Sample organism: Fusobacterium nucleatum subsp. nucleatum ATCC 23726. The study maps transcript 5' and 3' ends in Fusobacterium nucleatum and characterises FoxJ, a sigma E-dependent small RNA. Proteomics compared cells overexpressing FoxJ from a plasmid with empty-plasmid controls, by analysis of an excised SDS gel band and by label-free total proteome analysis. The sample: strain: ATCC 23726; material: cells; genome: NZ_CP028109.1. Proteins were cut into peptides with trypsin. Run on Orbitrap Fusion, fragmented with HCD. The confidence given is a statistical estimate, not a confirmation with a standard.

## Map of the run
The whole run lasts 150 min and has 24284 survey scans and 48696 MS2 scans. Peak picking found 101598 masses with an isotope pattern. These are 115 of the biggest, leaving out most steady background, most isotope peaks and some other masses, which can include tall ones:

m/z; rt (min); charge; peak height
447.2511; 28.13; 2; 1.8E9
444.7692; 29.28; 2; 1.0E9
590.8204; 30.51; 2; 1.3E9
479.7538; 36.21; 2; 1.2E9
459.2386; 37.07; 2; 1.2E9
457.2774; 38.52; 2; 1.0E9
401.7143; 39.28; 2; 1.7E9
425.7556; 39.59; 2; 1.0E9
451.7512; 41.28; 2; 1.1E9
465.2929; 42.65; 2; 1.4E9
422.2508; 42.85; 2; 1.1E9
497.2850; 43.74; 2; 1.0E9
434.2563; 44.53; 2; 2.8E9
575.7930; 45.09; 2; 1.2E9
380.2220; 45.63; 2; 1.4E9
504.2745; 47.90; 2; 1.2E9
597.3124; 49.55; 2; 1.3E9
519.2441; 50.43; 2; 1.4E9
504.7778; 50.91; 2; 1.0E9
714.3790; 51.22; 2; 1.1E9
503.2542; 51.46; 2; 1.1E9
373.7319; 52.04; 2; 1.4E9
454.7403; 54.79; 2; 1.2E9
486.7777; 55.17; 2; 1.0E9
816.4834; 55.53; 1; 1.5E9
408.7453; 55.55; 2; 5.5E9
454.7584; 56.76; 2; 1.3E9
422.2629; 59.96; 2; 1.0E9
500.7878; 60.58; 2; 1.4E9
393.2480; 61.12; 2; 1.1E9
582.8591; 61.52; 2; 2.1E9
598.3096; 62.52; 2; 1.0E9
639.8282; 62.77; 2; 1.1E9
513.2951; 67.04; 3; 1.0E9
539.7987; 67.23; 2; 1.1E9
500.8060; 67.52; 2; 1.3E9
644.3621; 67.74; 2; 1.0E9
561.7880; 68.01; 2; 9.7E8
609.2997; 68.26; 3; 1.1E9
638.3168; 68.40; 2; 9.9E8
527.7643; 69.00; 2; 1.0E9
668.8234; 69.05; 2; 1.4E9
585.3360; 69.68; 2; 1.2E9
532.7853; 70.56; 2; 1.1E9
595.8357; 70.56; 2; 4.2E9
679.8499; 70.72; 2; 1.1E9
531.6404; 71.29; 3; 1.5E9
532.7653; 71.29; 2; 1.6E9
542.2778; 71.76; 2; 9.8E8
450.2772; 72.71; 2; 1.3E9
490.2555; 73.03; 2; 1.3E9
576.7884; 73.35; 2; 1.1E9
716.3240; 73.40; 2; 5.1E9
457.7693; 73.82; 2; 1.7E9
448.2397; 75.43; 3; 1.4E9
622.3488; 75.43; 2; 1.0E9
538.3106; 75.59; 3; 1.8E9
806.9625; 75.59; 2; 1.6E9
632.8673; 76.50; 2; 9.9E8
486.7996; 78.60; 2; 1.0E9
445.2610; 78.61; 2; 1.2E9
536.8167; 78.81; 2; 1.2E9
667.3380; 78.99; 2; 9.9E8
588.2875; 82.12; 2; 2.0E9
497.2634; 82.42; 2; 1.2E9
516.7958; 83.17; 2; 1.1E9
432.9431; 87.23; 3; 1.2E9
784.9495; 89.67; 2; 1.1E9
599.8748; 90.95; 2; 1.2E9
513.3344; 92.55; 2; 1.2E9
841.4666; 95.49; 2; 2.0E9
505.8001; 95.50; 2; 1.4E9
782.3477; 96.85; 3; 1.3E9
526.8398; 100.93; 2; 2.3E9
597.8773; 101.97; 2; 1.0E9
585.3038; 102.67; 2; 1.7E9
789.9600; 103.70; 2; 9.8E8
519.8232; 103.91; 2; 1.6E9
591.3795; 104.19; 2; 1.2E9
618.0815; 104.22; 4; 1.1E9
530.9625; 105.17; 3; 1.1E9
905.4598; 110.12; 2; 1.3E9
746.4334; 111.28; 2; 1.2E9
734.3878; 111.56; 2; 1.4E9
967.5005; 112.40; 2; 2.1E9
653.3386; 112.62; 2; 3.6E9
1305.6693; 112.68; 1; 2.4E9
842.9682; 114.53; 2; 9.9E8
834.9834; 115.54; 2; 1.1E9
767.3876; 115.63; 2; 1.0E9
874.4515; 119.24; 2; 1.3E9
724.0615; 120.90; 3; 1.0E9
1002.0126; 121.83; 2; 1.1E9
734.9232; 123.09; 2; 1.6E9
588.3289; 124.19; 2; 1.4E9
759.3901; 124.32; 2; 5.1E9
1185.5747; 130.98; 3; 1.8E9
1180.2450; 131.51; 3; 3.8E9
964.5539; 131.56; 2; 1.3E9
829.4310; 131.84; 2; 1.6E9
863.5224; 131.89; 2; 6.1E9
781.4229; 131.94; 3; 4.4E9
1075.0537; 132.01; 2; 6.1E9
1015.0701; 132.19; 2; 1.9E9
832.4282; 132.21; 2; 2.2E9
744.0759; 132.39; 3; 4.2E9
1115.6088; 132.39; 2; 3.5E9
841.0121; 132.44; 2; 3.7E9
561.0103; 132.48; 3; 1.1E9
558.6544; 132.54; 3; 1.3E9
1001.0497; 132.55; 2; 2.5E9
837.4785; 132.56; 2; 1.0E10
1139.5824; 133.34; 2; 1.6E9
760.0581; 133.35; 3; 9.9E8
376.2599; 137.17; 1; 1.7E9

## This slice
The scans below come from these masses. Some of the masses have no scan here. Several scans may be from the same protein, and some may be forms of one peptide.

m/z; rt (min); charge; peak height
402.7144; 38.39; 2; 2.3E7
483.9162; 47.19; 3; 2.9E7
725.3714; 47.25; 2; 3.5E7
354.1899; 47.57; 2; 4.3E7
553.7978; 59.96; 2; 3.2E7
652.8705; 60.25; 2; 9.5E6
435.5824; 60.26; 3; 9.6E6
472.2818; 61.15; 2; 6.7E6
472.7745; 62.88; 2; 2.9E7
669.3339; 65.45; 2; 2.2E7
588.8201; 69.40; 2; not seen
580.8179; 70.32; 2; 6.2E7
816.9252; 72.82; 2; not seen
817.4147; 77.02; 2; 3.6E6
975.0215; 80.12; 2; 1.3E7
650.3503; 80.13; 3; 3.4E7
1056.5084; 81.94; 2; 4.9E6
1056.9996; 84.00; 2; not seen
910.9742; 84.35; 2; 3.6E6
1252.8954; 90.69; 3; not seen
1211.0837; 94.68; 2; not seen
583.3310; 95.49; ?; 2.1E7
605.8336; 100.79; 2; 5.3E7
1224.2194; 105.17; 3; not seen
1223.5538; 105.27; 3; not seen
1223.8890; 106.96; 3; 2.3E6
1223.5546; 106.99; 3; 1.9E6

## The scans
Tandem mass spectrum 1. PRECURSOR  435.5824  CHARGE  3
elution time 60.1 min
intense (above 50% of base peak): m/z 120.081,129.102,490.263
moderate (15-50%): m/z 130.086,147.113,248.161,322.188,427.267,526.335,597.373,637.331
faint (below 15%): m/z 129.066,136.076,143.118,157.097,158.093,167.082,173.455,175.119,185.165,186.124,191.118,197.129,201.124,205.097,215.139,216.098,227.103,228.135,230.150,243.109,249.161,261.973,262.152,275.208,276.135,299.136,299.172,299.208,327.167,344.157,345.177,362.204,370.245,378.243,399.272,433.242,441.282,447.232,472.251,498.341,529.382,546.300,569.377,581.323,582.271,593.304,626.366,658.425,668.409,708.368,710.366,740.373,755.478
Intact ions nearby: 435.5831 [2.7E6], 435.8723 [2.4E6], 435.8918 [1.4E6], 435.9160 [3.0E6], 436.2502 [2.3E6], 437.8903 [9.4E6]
Peaks accounted for:
147.113 y1
248.161 y2
362.204 y3
433.242 y4
490.263 y5
637.331 y6
708.368 y7
186.124 b2
299.208 b3
370.245 b4
427.267 b5
526.335 b6
597.373 b7
668.409 b8
129.102 y1-H2O
130.086 y1-NH3
230.150 y2-H2O
345.177 y3-NH3
472.251 y5-H2O
399.272 a5
498.341 a6
569.377 a7
129.066 AG internal
157.097 GV internal
205.097 FG internal
216.098 NT internal
228.135 AGV internal
243.109 GAN internal
276.135 AFG internal
299.172 GIAG internal
344.157 GANT internal
120.081 immonium F
Peptide call: KGIAGVAAFGANTK (very strong, 99%)

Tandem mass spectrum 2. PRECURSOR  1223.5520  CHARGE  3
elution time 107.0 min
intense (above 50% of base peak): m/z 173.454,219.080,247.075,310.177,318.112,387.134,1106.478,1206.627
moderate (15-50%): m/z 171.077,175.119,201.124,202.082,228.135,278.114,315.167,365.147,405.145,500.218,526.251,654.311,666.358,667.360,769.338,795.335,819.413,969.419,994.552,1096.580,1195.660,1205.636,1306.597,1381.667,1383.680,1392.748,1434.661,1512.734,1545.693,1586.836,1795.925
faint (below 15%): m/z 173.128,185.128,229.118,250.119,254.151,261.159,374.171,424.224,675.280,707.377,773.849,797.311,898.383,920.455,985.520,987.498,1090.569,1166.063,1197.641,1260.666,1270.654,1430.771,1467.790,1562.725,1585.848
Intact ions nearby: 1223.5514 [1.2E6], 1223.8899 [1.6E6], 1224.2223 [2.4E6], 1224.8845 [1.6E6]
Peaks accounted for:
310.177 y2
526.251 y4
654.311 y6
769.338 y7
898.383 y8
969.419 y9
1106.478 y10
1306.597 y12
1434.661 y14
1562.725 y15
247.075 b2
318.112 b3
405.145 b4
795.335 b7
1545.693 y15-NH3
387.134 b4-H2O
500.218 b5-H2O
219.080 a2
315.167 SLN internal
365.147 NYS internal
374.171 NSTA internal
Peptide call: DMASLNYSNLNSTAFNSYLQGATVHAEN[+0.9840]GATDYK (strong, 90%)

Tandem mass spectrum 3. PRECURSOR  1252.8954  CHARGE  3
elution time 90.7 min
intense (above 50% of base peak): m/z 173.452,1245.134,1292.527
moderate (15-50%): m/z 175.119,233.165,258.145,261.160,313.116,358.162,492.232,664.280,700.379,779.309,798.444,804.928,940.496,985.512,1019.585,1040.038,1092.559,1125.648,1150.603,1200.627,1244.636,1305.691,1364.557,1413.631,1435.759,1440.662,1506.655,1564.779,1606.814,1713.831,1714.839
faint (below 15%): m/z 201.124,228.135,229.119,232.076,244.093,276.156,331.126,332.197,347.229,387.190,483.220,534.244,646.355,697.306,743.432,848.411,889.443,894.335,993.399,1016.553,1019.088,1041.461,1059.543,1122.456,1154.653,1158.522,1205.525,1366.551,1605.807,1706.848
Peaks accounted for:
276.156 y2
492.232 y4
664.280 y6
779.309 y7
894.335 y8
993.399 y9
1122.456 y10
1506.655 y14
261.160 b2
332.197 b3
258.145 y2-H2O
387.190 y3-H2O
233.165 a2
Peptide call: IFASN[+0.9840]GAVGIYSSGGTIDGSHAANGVDIEVDDGDSEEK isolated at M+2 (weak, 45%); else IFASNGAVGIYSSGGTIDGSHAAN[+0.9840]GVDIEVDDGDSEEK isolated at M+2 (weak, 40%)

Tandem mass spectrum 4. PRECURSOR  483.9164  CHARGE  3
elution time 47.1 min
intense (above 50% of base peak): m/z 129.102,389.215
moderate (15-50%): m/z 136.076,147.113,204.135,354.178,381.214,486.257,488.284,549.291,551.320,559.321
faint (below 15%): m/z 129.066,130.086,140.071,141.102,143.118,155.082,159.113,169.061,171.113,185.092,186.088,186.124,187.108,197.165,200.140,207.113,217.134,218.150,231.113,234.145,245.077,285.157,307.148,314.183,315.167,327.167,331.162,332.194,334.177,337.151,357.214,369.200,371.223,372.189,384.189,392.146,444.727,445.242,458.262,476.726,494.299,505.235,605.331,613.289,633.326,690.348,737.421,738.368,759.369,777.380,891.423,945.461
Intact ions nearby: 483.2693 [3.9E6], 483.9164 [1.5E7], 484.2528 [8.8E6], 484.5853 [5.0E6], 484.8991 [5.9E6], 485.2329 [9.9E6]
Peaks accounted for:
147.113 y1
204.135 y2
332.194 y3
389.215 y4
488.284 y5
559.321 y6
357.214 b3
486.257 b4
633.326 b5
690.348 b6
777.380 b7
891.423 b8
129.102 y1-H2O
130.086 y1-NH3
186.124 y2-H2O
187.108 y2-NH3
314.183 y3-H2O
315.167 y3-NH3
372.189 y4-NH3
759.369 b7-H2O
458.262 a4
605.331 a5
143.118 AV-CO internal
171.113 AV internal
186.088 NA internal
245.077 DE internal
285.157 NAV internal
392.146 DEF internal
Peptide call: KIDEFGSNAVGQGK (very strong, 99%)

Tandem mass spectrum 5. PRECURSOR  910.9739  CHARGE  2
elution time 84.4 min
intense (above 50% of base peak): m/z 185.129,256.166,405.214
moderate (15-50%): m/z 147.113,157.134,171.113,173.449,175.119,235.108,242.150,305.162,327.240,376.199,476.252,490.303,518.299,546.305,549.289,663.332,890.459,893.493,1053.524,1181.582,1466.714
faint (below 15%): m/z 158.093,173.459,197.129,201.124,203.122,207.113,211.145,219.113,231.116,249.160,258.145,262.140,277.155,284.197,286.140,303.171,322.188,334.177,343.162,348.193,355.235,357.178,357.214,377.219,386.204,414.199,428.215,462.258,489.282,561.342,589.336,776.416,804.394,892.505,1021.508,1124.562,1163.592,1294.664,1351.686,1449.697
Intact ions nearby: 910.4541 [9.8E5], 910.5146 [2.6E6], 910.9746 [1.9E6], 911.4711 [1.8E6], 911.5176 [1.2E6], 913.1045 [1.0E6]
Peaks accounted for:
147.113 y1
262.140 y2
462.258 y4
549.289 y5
663.332 y6
776.416 y7
890.459 y8
1053.524 y9
1124.562 y10
1181.582 y11
1294.664 y12
1351.686 y13
1466.714 y14
185.129 b2
256.166 b3
355.235 b4
357.214 y3-H2O
1449.697 y14-NH3
157.134 a2
327.240 a4
171.113 AV internal
201.124 SL internal
207.113 AY-CO internal
235.108 AY internal
242.150 AAV internal
286.140 AVD internal
343.162 AVDG internal
357.178 AAVD internal
405.214 IGAY internal
Peptide call: LAAVDGIGAYNINSSLDK (very strong, 99%)

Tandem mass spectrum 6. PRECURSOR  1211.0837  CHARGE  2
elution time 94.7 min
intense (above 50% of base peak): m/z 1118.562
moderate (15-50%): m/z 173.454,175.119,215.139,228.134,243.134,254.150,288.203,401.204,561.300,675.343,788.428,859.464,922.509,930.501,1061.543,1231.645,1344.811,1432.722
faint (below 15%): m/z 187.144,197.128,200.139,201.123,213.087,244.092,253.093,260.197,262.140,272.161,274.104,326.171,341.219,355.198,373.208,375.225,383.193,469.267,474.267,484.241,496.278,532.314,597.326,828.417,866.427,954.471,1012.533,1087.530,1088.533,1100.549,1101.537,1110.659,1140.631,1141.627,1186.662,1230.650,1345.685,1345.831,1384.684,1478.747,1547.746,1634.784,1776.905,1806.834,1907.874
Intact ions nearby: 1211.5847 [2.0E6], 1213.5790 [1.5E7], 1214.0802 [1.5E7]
Peaks accounted for:
175.119 y1
288.203 y2
474.267 y4
561.300 y5
675.343 y6
788.428 y7
859.464 y8
930.501 y9
1061.543 y10
1118.562 y11
1231.645 y12
1345.685 y13
1432.722 y14
1547.746 y15
1634.784 y16
1806.834 y18
1907.874 y19
272.161 b3
401.204 b4
1100.549 y11-H2O
1101.537 y11-NH3
254.150 b3-H2O
383.193 b4-H2O
496.278 b5-H2O
597.326 b6-H2O
373.208 a4
187.144 TI-CO internal
197.128 TI-H2O internal
200.139 NI-CO internal
215.139 TI internal
228.134 NI internal
243.134 IE internal
274.104 TGD internal
Peptide call: GTIELTGDSDSNIGMAALNSGEIR (very strong, 99%)

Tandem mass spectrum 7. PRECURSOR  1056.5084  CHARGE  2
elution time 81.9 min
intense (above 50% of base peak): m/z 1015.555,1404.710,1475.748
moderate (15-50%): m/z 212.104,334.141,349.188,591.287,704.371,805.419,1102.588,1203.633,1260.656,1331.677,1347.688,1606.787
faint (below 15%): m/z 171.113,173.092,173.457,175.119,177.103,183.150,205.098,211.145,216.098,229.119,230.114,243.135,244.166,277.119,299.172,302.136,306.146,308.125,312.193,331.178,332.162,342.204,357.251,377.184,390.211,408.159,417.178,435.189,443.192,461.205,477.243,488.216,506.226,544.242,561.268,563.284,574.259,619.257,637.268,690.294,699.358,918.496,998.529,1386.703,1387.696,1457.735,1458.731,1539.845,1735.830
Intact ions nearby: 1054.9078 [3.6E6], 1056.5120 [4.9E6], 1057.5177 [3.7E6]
Peaks accounted for:
175.119 y1
390.211 y3
477.243 y4
591.287 y5
704.371 y6
805.419 y7
918.496 y8
1015.555 y9
1102.588 y10
1203.633 y11
1260.656 y12
1347.688 y13
1404.710 y14
1475.748 y15
1606.787 y16
1735.830 y17
173.092 b2
230.114 b3
377.184 b4
506.226 b5
637.268 b6
574.259 y5-NH3
998.529 y9-NH3
1386.703 y14-H2O
1387.696 y14-NH3
1457.735 y15-H2O
1458.731 y15-NH3
212.104 b3-H2O
488.216 b5-H2O
619.257 b6-H2O
690.294 b7-H2O
349.188 a4
177.103 GF-CO internal
183.150 PI-CO internal
205.098 GF internal
211.145 PI internal
216.098 NT internal
277.119 FE internal
306.146 TGF internal
312.193 PIT internal
334.141 GFE internal
408.159 FEM internal
435.189 TGFE internal
Peptide call: ATGFEMAGSGTSPITLNSNTR (very strong, 99%)

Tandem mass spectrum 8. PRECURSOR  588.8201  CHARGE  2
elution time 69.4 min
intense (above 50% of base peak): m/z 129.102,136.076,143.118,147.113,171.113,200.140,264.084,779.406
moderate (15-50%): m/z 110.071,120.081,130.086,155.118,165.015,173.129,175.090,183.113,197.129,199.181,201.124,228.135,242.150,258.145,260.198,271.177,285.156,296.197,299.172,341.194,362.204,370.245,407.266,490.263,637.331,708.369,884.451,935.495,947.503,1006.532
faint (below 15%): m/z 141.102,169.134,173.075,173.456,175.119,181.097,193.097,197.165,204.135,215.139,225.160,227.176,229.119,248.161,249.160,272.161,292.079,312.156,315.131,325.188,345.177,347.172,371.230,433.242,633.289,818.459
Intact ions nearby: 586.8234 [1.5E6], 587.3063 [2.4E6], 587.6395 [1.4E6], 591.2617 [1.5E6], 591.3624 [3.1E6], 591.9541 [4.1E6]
Compared with scan 1, the neutral mass is about 128.10 Da lighter. Recurring here: scan 1's y1, y2, y3, y4, y5, y6 and y7. Moved by the same mass: scan 1's b3 to 171.113 (b2 here), b4 to 242.150 (b3 here), b5 to 299.172 (b4 here).
Peaks accounted for:
147.113 y1
248.161 y2
362.204 y3
433.242 y4
490.263 y5
637.331 y6
708.369 y7
779.406 y8
935.495 y10
1006.532 y11
171.113 b2
242.150 b3
299.172 b4
129.102 y1-H2O
130.086 y1-NH3
345.177 y3-NH3
143.118 a2
271.177 a4
228.135 AGV internal
347.172 AAFG internal
120.081 immonium F
Peptide call: GIAGVAAFGANTK (very strong, 99%)

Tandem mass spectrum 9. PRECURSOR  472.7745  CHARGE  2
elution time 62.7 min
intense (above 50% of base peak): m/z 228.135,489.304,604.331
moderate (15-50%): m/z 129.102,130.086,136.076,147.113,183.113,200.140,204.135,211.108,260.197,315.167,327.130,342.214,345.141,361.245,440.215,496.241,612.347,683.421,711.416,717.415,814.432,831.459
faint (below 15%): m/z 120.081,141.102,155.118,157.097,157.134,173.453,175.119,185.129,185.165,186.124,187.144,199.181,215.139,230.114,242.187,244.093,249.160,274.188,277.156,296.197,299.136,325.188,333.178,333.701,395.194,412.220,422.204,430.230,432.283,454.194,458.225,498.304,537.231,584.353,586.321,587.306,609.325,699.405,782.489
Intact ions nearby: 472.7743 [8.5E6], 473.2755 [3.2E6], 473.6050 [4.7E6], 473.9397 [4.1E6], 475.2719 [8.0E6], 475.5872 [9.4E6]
Peaks accounted for:
147.113 y1
260.197 y2
361.245 y3
432.283 y4
489.304 y5
604.331 y6
717.415 y7
831.459 y8
228.135 b2
129.102 y1-H2O
130.086 y1-NH3
242.187 y2-H2O
586.321 y6-H2O
587.306 y6-NH3
699.405 y7-H2O
814.432 y8-NH3
211.108 b2-NH3
496.241 b5-NH3
200.140 a2
187.144 TL-CO internal
215.139 TL internal
230.114 GAT internal
244.093 N[+0.9840]GA internal
345.141 N[+0.9840]GAT internal
Peptide call: INLN[+0.9840]GATLK (very strong, 99%)

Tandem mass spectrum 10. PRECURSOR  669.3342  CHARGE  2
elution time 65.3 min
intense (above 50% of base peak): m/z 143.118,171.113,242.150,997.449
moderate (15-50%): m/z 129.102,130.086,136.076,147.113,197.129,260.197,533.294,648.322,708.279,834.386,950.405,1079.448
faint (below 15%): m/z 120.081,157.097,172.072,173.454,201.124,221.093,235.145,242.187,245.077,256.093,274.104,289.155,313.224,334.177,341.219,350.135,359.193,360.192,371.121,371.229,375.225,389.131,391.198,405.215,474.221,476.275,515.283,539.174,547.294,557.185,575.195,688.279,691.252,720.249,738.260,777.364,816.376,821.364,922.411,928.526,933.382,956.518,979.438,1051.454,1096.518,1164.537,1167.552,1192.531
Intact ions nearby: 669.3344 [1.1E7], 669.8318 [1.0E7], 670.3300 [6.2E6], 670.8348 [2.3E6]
Peaks accounted for:
147.113 y1
260.197 y2
375.225 y3
476.275 y4
533.294 y5
648.322 y6
777.364 y7
834.386 y8
997.449 y9
1096.518 y10
1167.552 y11
171.113 b2
242.150 b3
341.219 b4
129.102 y1-H2O
130.086 y1-NH3
242.187 y2-H2O
515.283 y5-H2O
816.376 y8-H2O
979.438 y9-H2O
143.118 a2
313.224 a4
221.093 YG internal
245.077 EN[+0.9840] internal
256.093 N[+0.9840]GT-H2O internal
274.104 N[+0.9840]GT internal
334.177 AVY internal
350.135 YGE internal
389.131 N[+0.9840]GTD internal
391.198 AVYG internal
136.076 immonium Y
Peptide call: GLAVYGEN[+0.9840]GTDIK (very strong, 99%)

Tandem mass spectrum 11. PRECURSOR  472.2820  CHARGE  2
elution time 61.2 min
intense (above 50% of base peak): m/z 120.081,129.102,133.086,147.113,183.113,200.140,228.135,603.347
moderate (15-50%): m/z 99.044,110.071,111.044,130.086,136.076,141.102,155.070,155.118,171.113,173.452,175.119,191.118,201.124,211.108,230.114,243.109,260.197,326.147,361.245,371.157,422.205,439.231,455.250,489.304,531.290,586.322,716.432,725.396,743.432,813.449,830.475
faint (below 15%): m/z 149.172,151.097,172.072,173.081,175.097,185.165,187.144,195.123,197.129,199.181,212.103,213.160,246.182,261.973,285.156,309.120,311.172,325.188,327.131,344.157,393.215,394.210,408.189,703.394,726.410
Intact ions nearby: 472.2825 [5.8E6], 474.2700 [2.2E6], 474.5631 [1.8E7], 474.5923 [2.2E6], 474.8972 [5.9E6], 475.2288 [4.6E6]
Relative to scan 9, the neutral mass is about 0.99 Da lighter. The peaks in common include scan 9's b2, y1, y2, y3 and y5. Moved by the same mass: scan 9's y6 to 603.347, y7 to 716.432, y8 to 830.475.
Peaks accounted for:
147.113 y1
260.197 y2
361.245 y3
489.304 y5
603.347 y6
716.432 y7
830.475 y8
228.135 b2
129.102 y1-H2O
130.086 y1-NH3
586.322 y6-NH3
813.449 y8-NH3
211.108 b2-NH3
200.140 a2
212.103 GAT-H2O internal
230.114 GAT internal
243.109 NGA internal
285.156 LNG internal
344.157 NGAT internal
Peptide call: INLNGATLK (very strong, 99%)

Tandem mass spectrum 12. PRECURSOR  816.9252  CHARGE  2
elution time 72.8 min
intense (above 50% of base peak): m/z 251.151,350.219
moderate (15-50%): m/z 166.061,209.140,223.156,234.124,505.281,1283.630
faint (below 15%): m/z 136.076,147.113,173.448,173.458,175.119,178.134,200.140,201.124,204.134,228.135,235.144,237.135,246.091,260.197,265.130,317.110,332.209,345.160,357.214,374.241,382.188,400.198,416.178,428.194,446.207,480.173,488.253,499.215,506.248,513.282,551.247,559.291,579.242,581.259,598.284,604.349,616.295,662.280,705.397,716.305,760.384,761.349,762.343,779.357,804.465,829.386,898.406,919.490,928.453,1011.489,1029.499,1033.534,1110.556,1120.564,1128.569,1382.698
Peaks accounted for:
147.113 y1
260.197 y2
374.241 y3
505.281 y4
604.349 y5
705.397 y6
804.465 y7
919.490 y8
1033.534 y9
1120.564 y10
1283.630 y11
1382.698 y12
760.384 y13(2+)
251.151 b2
350.219 b3
513.282 b4
829.386 b7
928.453 b8
1029.499 b9
1128.569 b10
357.214 y3-NH3
488.253 y4-NH3
332.209 b3-H2O
1011.489 b9-H2O
506.248 b9-H2O(2+)
1110.556 b10-H2O
223.156 a2
200.140 NI-CO internal
201.124 VT internal
209.140 HV-CO internal
228.135 NI internal
237.135 HV internal
246.091 MN internal
317.110 SND internal
345.160 VMN internal
400.198 HVY internal
416.178 SNDV internal
446.207 TVMN internal
480.173 YSND internal
136.076 immonium Y
Peptide call: IHVYSNDVTVMNIK (very strong, 99%)

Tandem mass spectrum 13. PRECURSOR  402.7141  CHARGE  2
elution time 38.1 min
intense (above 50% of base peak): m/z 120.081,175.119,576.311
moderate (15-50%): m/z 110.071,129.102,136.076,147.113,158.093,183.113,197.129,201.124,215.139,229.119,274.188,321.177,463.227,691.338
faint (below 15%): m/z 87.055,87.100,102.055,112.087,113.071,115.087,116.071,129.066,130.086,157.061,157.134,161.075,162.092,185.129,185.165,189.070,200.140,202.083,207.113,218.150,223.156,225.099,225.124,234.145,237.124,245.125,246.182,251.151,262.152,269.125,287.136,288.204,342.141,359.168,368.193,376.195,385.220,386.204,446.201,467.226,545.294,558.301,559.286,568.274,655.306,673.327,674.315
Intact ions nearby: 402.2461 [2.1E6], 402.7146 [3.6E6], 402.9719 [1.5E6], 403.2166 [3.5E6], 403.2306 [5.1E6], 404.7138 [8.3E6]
Peaks accounted for:
175.119 y1
262.152 y2
376.195 y3
463.227 y4
576.311 y5
691.338 y6
229.119 b2
158.093 y1-NH3
245.125 y2-NH3
359.168 y3-NH3
446.201 y4-NH3
558.301 y5-H2O
559.286 y5-NH3
673.327 y6-H2O
674.315 y6-NH3
201.124 a2
202.083 SN internal
87.055 immonium N
112.087 immonium R-NH3
Peptide call: IDLSNSR (very strong, 99%)

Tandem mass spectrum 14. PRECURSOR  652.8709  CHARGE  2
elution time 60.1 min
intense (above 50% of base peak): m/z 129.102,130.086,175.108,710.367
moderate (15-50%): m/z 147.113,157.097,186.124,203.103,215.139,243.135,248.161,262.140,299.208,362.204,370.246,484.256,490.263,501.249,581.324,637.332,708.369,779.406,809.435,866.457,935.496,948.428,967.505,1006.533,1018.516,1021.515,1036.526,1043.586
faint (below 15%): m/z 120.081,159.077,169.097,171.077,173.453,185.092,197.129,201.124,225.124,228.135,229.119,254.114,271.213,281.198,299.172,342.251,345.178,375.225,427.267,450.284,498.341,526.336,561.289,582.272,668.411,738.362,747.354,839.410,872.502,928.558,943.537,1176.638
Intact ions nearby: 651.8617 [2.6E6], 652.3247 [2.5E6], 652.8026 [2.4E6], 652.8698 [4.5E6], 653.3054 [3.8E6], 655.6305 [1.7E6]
Same neutral mass as scan 1, at another charge and at about the same time. Recurring here: that scan's b6, b8, y1, y2, y3, y5, y6 and y7.
Peaks accounted for:
147.113 y1
248.161 y2
362.204 y3
490.263 y5
637.332 y6
708.369 y7
779.406 y8
935.496 y10
1006.533 y11
1176.638 y13
186.124 b2
299.208 b3
370.246 b4
427.267 b5
526.336 b6
668.411 b8
872.502 b10
943.537 b11
129.102 y1-H2O
130.086 y1-NH3
345.178 y3-NH3
169.097 b2-NH3
281.198 b3-H2O
271.213 a3
342.251 a4
498.341 a6
228.135 AGV internal
299.172 GIAG internal
120.081 immonium F
Peptide call: KGIAGVAAFGANTK (very strong, 99%)

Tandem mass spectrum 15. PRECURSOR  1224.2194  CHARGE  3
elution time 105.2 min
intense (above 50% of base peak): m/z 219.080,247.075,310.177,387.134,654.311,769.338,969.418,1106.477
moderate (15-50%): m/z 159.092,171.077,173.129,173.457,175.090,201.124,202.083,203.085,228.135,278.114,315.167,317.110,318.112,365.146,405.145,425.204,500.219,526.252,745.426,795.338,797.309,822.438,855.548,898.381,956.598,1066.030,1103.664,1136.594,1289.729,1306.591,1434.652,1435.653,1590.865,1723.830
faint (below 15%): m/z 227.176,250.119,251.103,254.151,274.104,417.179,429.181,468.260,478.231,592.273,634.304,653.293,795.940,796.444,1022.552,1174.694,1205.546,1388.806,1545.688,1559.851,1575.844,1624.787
Peaks accounted for:
310.177 y2
425.204 y3
526.252 y4
654.311 y6
769.338 y7
898.381 y8
969.418 y9
1106.477 y10
1205.546 y11
1306.591 y12
1434.652 y14
247.075 b2
318.112 b3
405.145 b4
795.338 b7
1545.688 y15-NH3
387.134 b4-H2O
500.219 b5-H2O
219.080 a2
173.129 SL-CO internal
175.090 MA-CO internal
201.124 SL internal
202.083 SN internal
203.085 MA internal
228.135 LN internal
250.119 NY-CO internal
251.103 YS internal
278.114 NY internal
315.167 SLN internal
365.146 NYS internal
478.231 SLNY internal
1435.653 y14 isotope
Peptide call: DMASLNYSNLNSTAFNSYLQGATVHAEN[+0.9840]GATDYK isolated at M+2 (strong, 90%)

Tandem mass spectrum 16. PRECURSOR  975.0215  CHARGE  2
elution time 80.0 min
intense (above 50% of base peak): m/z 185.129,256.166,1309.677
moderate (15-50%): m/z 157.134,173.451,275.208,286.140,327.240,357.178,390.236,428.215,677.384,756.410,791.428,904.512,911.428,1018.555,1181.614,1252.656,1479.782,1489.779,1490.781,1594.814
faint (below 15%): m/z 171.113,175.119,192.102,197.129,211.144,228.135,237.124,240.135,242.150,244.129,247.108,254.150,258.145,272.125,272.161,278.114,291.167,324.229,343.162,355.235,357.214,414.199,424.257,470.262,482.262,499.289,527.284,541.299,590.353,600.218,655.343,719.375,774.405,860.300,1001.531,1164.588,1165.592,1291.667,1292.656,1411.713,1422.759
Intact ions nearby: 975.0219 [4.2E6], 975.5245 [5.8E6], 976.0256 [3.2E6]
Against scan 5, this peptide measures about 128.10 Da heavier. The peaks in common include that scan's b2, b3 and b4. Moved by the same mass: that scan's y1 to 275.208 (y2 here), y2 to 390.236 (y3 here), y4 to 590.353 (y5 here), y5 to 677.384 (y6 here), y6 to 791.428 (y7 here).
Peaks accounted for:
275.208 y2
390.236 y3
590.353 y5
677.384 y6
791.428 y7
904.512 y8
1018.555 y9
1181.614 y10
1252.656 y11
1309.677 y12
655.343 y12(2+)
1422.759 y13
1479.782 y14
1594.814 y15
185.129 b2
256.166 b3
355.235 b4
470.262 b5
527.284 b6
774.405 y7-NH3
1001.531 y9-NH3
1164.588 y10-NH3
1291.667 y12-H2O
1292.656 y12-NH3
157.134 a2
327.240 a4
499.289 a6
171.113 AV internal
228.135 NI internal
242.150 AAV internal
244.129 DK internal
272.125 VDG internal
278.114 YN internal
286.140 AVD internal
343.162 AVDG internal
357.178 AAVD internal
357.214 LDK internal
Peptide call: LAAVDGIGAYNINSSLDKK (very strong, 99%)

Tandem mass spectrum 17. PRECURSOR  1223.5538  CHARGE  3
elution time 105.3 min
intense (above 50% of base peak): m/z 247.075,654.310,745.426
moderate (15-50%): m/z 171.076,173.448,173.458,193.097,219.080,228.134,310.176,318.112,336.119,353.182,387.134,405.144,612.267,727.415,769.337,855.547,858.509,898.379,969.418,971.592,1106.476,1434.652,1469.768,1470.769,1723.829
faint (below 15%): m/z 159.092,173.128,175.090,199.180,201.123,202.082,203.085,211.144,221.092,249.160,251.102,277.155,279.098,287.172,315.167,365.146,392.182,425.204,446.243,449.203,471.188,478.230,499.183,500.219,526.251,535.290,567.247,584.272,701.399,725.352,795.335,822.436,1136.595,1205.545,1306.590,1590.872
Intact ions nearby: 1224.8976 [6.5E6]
Same precursor as scan 2, but 2 min earlier. Shared peaks include that scan's y4, y6, y7, y8, y9, y10, y12 and y14.
Peaks accounted for:
310.176 y2
425.204 y3
526.251 y4
654.310 y6
769.337 y7
898.379 y8
969.418 y9
1106.476 y10
1205.545 y11
1306.590 y12
1434.652 y14
247.075 b2
318.112 b3
405.144 b4
795.335 b7
387.134 b4-H2O
500.219 b5-H2O
219.080 a2
315.167 SLN internal
365.146 NYS internal
478.230 SLNY internal
Peptide call: DMASLNYSNLNSTAFNSYLQGATVHAEN[+0.9840]GATDYK (strong, 90%)

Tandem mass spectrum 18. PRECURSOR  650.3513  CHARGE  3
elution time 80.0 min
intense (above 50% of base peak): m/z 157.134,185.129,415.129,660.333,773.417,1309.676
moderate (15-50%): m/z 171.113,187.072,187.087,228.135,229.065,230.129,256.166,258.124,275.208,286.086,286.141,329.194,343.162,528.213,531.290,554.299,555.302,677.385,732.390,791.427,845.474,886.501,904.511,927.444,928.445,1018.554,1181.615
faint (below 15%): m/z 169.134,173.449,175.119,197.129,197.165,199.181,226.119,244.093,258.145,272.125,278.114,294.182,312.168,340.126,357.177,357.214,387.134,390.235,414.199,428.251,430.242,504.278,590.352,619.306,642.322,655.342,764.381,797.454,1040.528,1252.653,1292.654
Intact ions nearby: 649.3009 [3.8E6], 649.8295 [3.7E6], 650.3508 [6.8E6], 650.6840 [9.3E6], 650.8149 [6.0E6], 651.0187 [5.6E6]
The same neutral mass as scan 16, in a different charge state and at about the same time. Shared peaks include scan 16's y6, y7, y8, y9, y10, y11, y12 and y12(2+).
Peaks accounted for:
275.208 y2
390.235 y3
590.352 y5
677.385 y6
791.427 y7
904.511 y8
1018.554 y9
1181.615 y10
1252.653 y11
1309.676 y12
655.342 y12(2+)
185.129 b2
256.166 b3
773.417 y7-H2O
886.501 y8-H2O
1292.654 y12-NH3
157.134 a2
228.135 GIG internal
272.125 VDG internal
286.141 AVD internal
343.162 AVDG internal
357.177 AAVD internal
357.214 LDK internal
Peptide call: LAAVDGIGAYNINSSLDKK (very strong, 99%)

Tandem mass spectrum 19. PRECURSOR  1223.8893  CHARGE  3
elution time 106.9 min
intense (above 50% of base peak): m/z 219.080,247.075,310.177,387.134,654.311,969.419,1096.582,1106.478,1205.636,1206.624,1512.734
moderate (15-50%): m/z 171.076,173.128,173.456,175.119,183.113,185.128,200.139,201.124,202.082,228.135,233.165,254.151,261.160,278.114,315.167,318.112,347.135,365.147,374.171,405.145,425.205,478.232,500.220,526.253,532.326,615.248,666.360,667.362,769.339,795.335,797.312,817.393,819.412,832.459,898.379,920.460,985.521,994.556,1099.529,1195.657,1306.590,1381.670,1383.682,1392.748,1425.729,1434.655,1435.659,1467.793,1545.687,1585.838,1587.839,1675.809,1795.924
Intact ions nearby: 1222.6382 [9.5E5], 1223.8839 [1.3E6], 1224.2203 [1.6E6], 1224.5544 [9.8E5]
Peaks accounted for:
310.177 y2
425.205 y3
526.253 y4
654.311 y6
769.339 y7
898.379 y8
969.419 y9
1106.478 y10
1306.590 y12
1434.655 y14
1675.809 y16
247.075 b2
318.112 b3
405.145 b4
795.335 b7
1545.687 y15-NH3
387.134 b4-H2O
500.220 b5-H2O
615.248 b6-NH3
219.080 a2
173.128 SL-CO internal
183.113 SL-H2O internal
200.139 LN-CO internal
201.124 SL internal
202.082 SN internal
228.135 LN internal
278.114 NY internal
315.167 SLN internal
347.135 NYS-H2O internal
365.147 NYS internal
478.232 SLNY internal
1435.659 y14 isotope
Peptide call: DMASLNYSNLNSTAFNSYLQGATVHAEN[+0.9840]GATDYK isolated at M+1 (strong, 90%)

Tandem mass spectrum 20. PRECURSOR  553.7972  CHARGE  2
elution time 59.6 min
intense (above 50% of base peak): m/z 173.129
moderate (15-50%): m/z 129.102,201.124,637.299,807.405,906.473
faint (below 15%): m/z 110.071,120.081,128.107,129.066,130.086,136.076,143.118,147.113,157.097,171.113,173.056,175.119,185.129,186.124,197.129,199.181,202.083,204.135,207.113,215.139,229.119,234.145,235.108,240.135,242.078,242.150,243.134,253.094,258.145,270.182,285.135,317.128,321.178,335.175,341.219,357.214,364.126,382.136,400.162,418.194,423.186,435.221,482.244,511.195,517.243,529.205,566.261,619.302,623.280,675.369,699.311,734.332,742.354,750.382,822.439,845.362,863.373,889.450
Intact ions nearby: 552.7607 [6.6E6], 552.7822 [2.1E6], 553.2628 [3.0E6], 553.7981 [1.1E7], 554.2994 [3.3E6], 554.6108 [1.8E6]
Peaks accounted for:
147.113 y1
234.145 y2
321.178 y3
435.221 y4
566.261 y5
637.299 y6
750.382 y7
807.405 y8
906.473 y9
201.124 b2
357.214 b4
129.102 y1-H2O
130.086 y1-NH3
418.194 y4-NH3
889.450 y9-NH3
173.129 a2
143.118 GL-CO internal
157.097 VG internal
171.113 GL internal
185.129 LA internal
202.083 NS internal
270.182 VGL internal
317.128 AMN internal
341.219 VGLA internal
Peptide call: TVVGLAMNSSK (very strong, 99%)
Probable co-eluting peptide: AGLEDHFMGK/2 at m/z 552.76, with b2 129.066, y2 204.135, b3 242.150, y3 335.175, y4 482.244, y5 619.302, b6 623.280, y6 734.332, y7 863.373

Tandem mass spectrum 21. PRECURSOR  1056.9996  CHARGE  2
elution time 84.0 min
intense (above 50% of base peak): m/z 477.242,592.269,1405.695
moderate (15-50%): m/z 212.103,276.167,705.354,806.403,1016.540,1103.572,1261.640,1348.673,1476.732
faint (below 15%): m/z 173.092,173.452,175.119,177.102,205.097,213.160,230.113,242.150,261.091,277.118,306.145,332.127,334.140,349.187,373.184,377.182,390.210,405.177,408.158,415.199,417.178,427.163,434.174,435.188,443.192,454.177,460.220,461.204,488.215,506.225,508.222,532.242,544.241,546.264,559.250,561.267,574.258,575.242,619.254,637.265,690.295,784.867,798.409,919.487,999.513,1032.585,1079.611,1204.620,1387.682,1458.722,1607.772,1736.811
Compared with scan 7, the neutral mass is about 0.98 Da heavier. The peaks in common include that scan's b2, b3, b4, b5, b6, y1, y3 and y4. Shifted by that mass: that scan's y5 to 592.269, y6 to 705.354, y7 to 806.403, y8 to 919.487, y9 to 1016.540.
Peaks accounted for:
175.119 y1
276.167 y2
390.210 y3
477.242 y4
592.269 y5
705.354 y6
806.403 y7
919.487 y8
1016.540 y9
1103.572 y10
1204.620 y11
1261.640 y12
1348.673 y13
1405.695 y14
1476.732 y15
1607.772 y16
1736.811 y17
173.092 b2
230.113 b3
377.182 b4
506.225 b5
637.265 b6
373.184 y3-NH3
460.220 y4-NH3
574.258 y5-H2O
575.242 y5-NH3
999.513 y9-NH3
1387.682 y14-H2O
1458.722 y15-H2O
212.103 b3-H2O
488.215 b5-H2O
619.254 b6-H2O
690.295 b7-H2O
349.187 a4
177.102 GF-CO internal
205.097 GF internal
261.091 EM internal
277.118 FE internal
306.145 TGF internal
332.127 EMA internal
334.140 GFE internal
408.158 FEM internal
435.188 TGFE internal
Peptide call: ATGFEMAGSGTSPITLN[+0.9840]SNTR (very strong, 99%)

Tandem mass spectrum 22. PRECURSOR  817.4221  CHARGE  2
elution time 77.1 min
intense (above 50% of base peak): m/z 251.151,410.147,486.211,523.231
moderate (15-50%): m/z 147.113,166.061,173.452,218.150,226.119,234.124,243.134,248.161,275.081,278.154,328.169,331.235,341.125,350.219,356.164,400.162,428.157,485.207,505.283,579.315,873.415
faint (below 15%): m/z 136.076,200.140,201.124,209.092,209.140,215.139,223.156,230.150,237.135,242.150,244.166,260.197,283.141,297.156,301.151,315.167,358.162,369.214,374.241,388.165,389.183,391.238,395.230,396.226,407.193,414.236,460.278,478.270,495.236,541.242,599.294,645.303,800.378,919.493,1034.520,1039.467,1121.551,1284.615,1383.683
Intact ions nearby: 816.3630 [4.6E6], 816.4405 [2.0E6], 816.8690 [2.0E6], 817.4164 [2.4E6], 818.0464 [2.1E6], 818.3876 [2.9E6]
Relative to scan 12, the neutral mass is about 0.99 Da heavier. Shared peaks include that scan's b2, b3, y1, y2, y3, y4 and y8. Moved by the same mass: scan 12's y9 to 1034.520, y10 to 1121.551, y11 to 1284.615, y12 to 1383.683.
Peaks accounted for:
147.113 y1
260.197 y2
374.241 y3
505.283 y4
919.493 y8
1034.520 y9
1121.551 y10
1284.615 y11
1383.683 y12
251.151 b2
350.219 b3
223.156 a2
136.076 immonium Y
Peptide call: IHVYSN[+0.9840]DVTVMNIK (very strong, 98%)

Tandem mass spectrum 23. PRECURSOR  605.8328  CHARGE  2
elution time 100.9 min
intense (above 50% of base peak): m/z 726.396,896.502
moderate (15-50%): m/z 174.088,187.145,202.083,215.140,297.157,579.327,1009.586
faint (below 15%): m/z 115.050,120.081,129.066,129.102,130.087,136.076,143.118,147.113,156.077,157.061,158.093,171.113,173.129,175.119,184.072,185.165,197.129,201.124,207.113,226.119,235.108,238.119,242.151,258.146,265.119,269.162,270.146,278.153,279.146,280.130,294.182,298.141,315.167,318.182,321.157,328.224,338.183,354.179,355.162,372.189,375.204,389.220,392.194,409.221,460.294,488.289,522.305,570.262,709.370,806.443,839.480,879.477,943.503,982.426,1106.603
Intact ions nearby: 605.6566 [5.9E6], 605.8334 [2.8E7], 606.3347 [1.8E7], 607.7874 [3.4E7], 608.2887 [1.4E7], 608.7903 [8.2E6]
Peaks accounted for:
175.119 y1
338.183 y2
409.221 y3
522.305 y4
579.327 y5
726.396 y6
839.480 y7
896.502 y8
1009.586 y9
202.083 b2
315.167 b3
372.189 b4
158.093 y1-NH3
321.157 y2-NH3
392.194 y3-NH3
709.370 y6-NH3
879.477 y8-NH3
184.072 b2-H2O
297.157 b3-H2O
298.141 b3-NH3
354.179 b4-H2O
355.162 b4-NH3
174.088 a2
143.118 IG-CO internal
171.113 IG internal
173.129 SI-CO internal
201.124 SI internal
207.113 AY-CO internal
235.108 AY internal
242.151 GIA internal
258.146 SIG internal
318.182 GIF internal
375.204 GIFG internal
389.220 FGIA internal
120.081 immonium F
136.076 immonium Y
Peptide call: NSIGIFGIAYR (very strong, 99%)

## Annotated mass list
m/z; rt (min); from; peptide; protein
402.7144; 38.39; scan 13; IDLSNSR; Autotransporter beta-domain protein (D5RBW2)
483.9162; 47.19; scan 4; KIDEFGSNAVGQGK; Autotransporter beta-domain protein (D5RBW2)
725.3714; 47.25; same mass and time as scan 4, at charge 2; KIDEFGSNAVGQGK; Autotransporter beta-domain protein (D5RBW2)
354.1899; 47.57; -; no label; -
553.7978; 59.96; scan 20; TVVGLAMNSSK; Autotransporter beta-domain protein (D5RBW2)
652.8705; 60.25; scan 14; KGIAGVAAFGANTK; Autotransporter beta-domain protein (D5RBW2)
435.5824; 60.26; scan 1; KGIAGVAAFGANTK; Autotransporter beta-domain protein (D5RBW2)
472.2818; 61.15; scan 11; INLNGATLK; Autotransporter beta-domain protein (D5RBW2)
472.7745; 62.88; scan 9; INLN[+0.9840]GATLK; Autotransporter beta-domain protein (D5RBW2)
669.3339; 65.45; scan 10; GLAVYGEN[+0.9840]GTDIK; Autotransporter beta-domain protein (D5RBW2)
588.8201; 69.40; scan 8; GIAGVAAFGANTK; Autotransporter beta-domain protein (D5RBW2)
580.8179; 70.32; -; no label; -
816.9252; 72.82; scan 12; IHVYSNDVTVMNIK; Autotransporter beta-domain protein (D5RBW2)
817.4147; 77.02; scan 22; IHVYSN[+0.9840]DVTVMNIK; Autotransporter beta-domain protein (D5RBW2)
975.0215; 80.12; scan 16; LAAVDGIGAYNINSSLDKK; Autotransporter beta-domain protein (D5RBW2)
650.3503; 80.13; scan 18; LAAVDGIGAYNINSSLDKK; Autotransporter beta-domain protein (D5RBW2)
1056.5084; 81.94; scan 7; ATGFEMAGSGTSPITLNSNTR; Autotransporter beta-domain protein (D5RBW2)
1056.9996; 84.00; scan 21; ATGFEMAGSGTSPITLN[+0.9840]SNTR; Autotransporter beta-domain protein (D5RBW2)
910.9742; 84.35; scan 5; LAAVDGIGAYNINSSLDK; Autotransporter beta-domain protein (D5RBW2)
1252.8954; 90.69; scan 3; IFASN[+0.9840]GAVGIYSSGGTIDGSHAANGVDIEVDDGDSEEK isolated at M+2 (uncertain); Autotransporter beta-domain protein (D5RBW2)
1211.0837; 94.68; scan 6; GTIELTGDSDSNIGMAALNSGEIR; Autotransporter beta-domain protein (D5RBW2)
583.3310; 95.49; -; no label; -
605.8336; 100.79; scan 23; NSIGIFGIAYR; Autotransporter beta-domain protein (D5RBW2)
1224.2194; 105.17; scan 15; DMASLNYSNLNSTAFNSYLQGATVHAEN[+0.9840]GATDYK isolated at M+2; Autotransporter beta-domain protein (D5RBW2)
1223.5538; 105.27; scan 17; DMASLNYSNLNSTAFNSYLQGATVHAEN[+0.9840]GATDYK; Autotransporter beta-domain protein (D5RBW2)
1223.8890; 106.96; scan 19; DMASLNYSNLNSTAFNSYLQGATVHAEN[+0.9840]GATDYK isolated at M+1; Autotransporter beta-domain protein (D5RBW2)
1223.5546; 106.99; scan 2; DMASLNYSNLNSTAFNSYLQGATVHAEN[+0.9840]GATDYK; Autotransporter beta-domain protein (D5RBW2)

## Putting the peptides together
- Scans 1, 2, 3, 4, 5, 6, 7, 8, 9, 10, 11, 12, 13, 14, 15, 16, 17, 18, 19, 20, 21, 22 and 23: 15 peptides of Autotransporter beta-domain protein (HMPREF0397_0697, D5RBW2). These scans cover residues 739-762, 819-869, 879-901, 917-923, 930-1017, 1067-1077, 1160-1170 and 1178-1191 of its 2214 residues.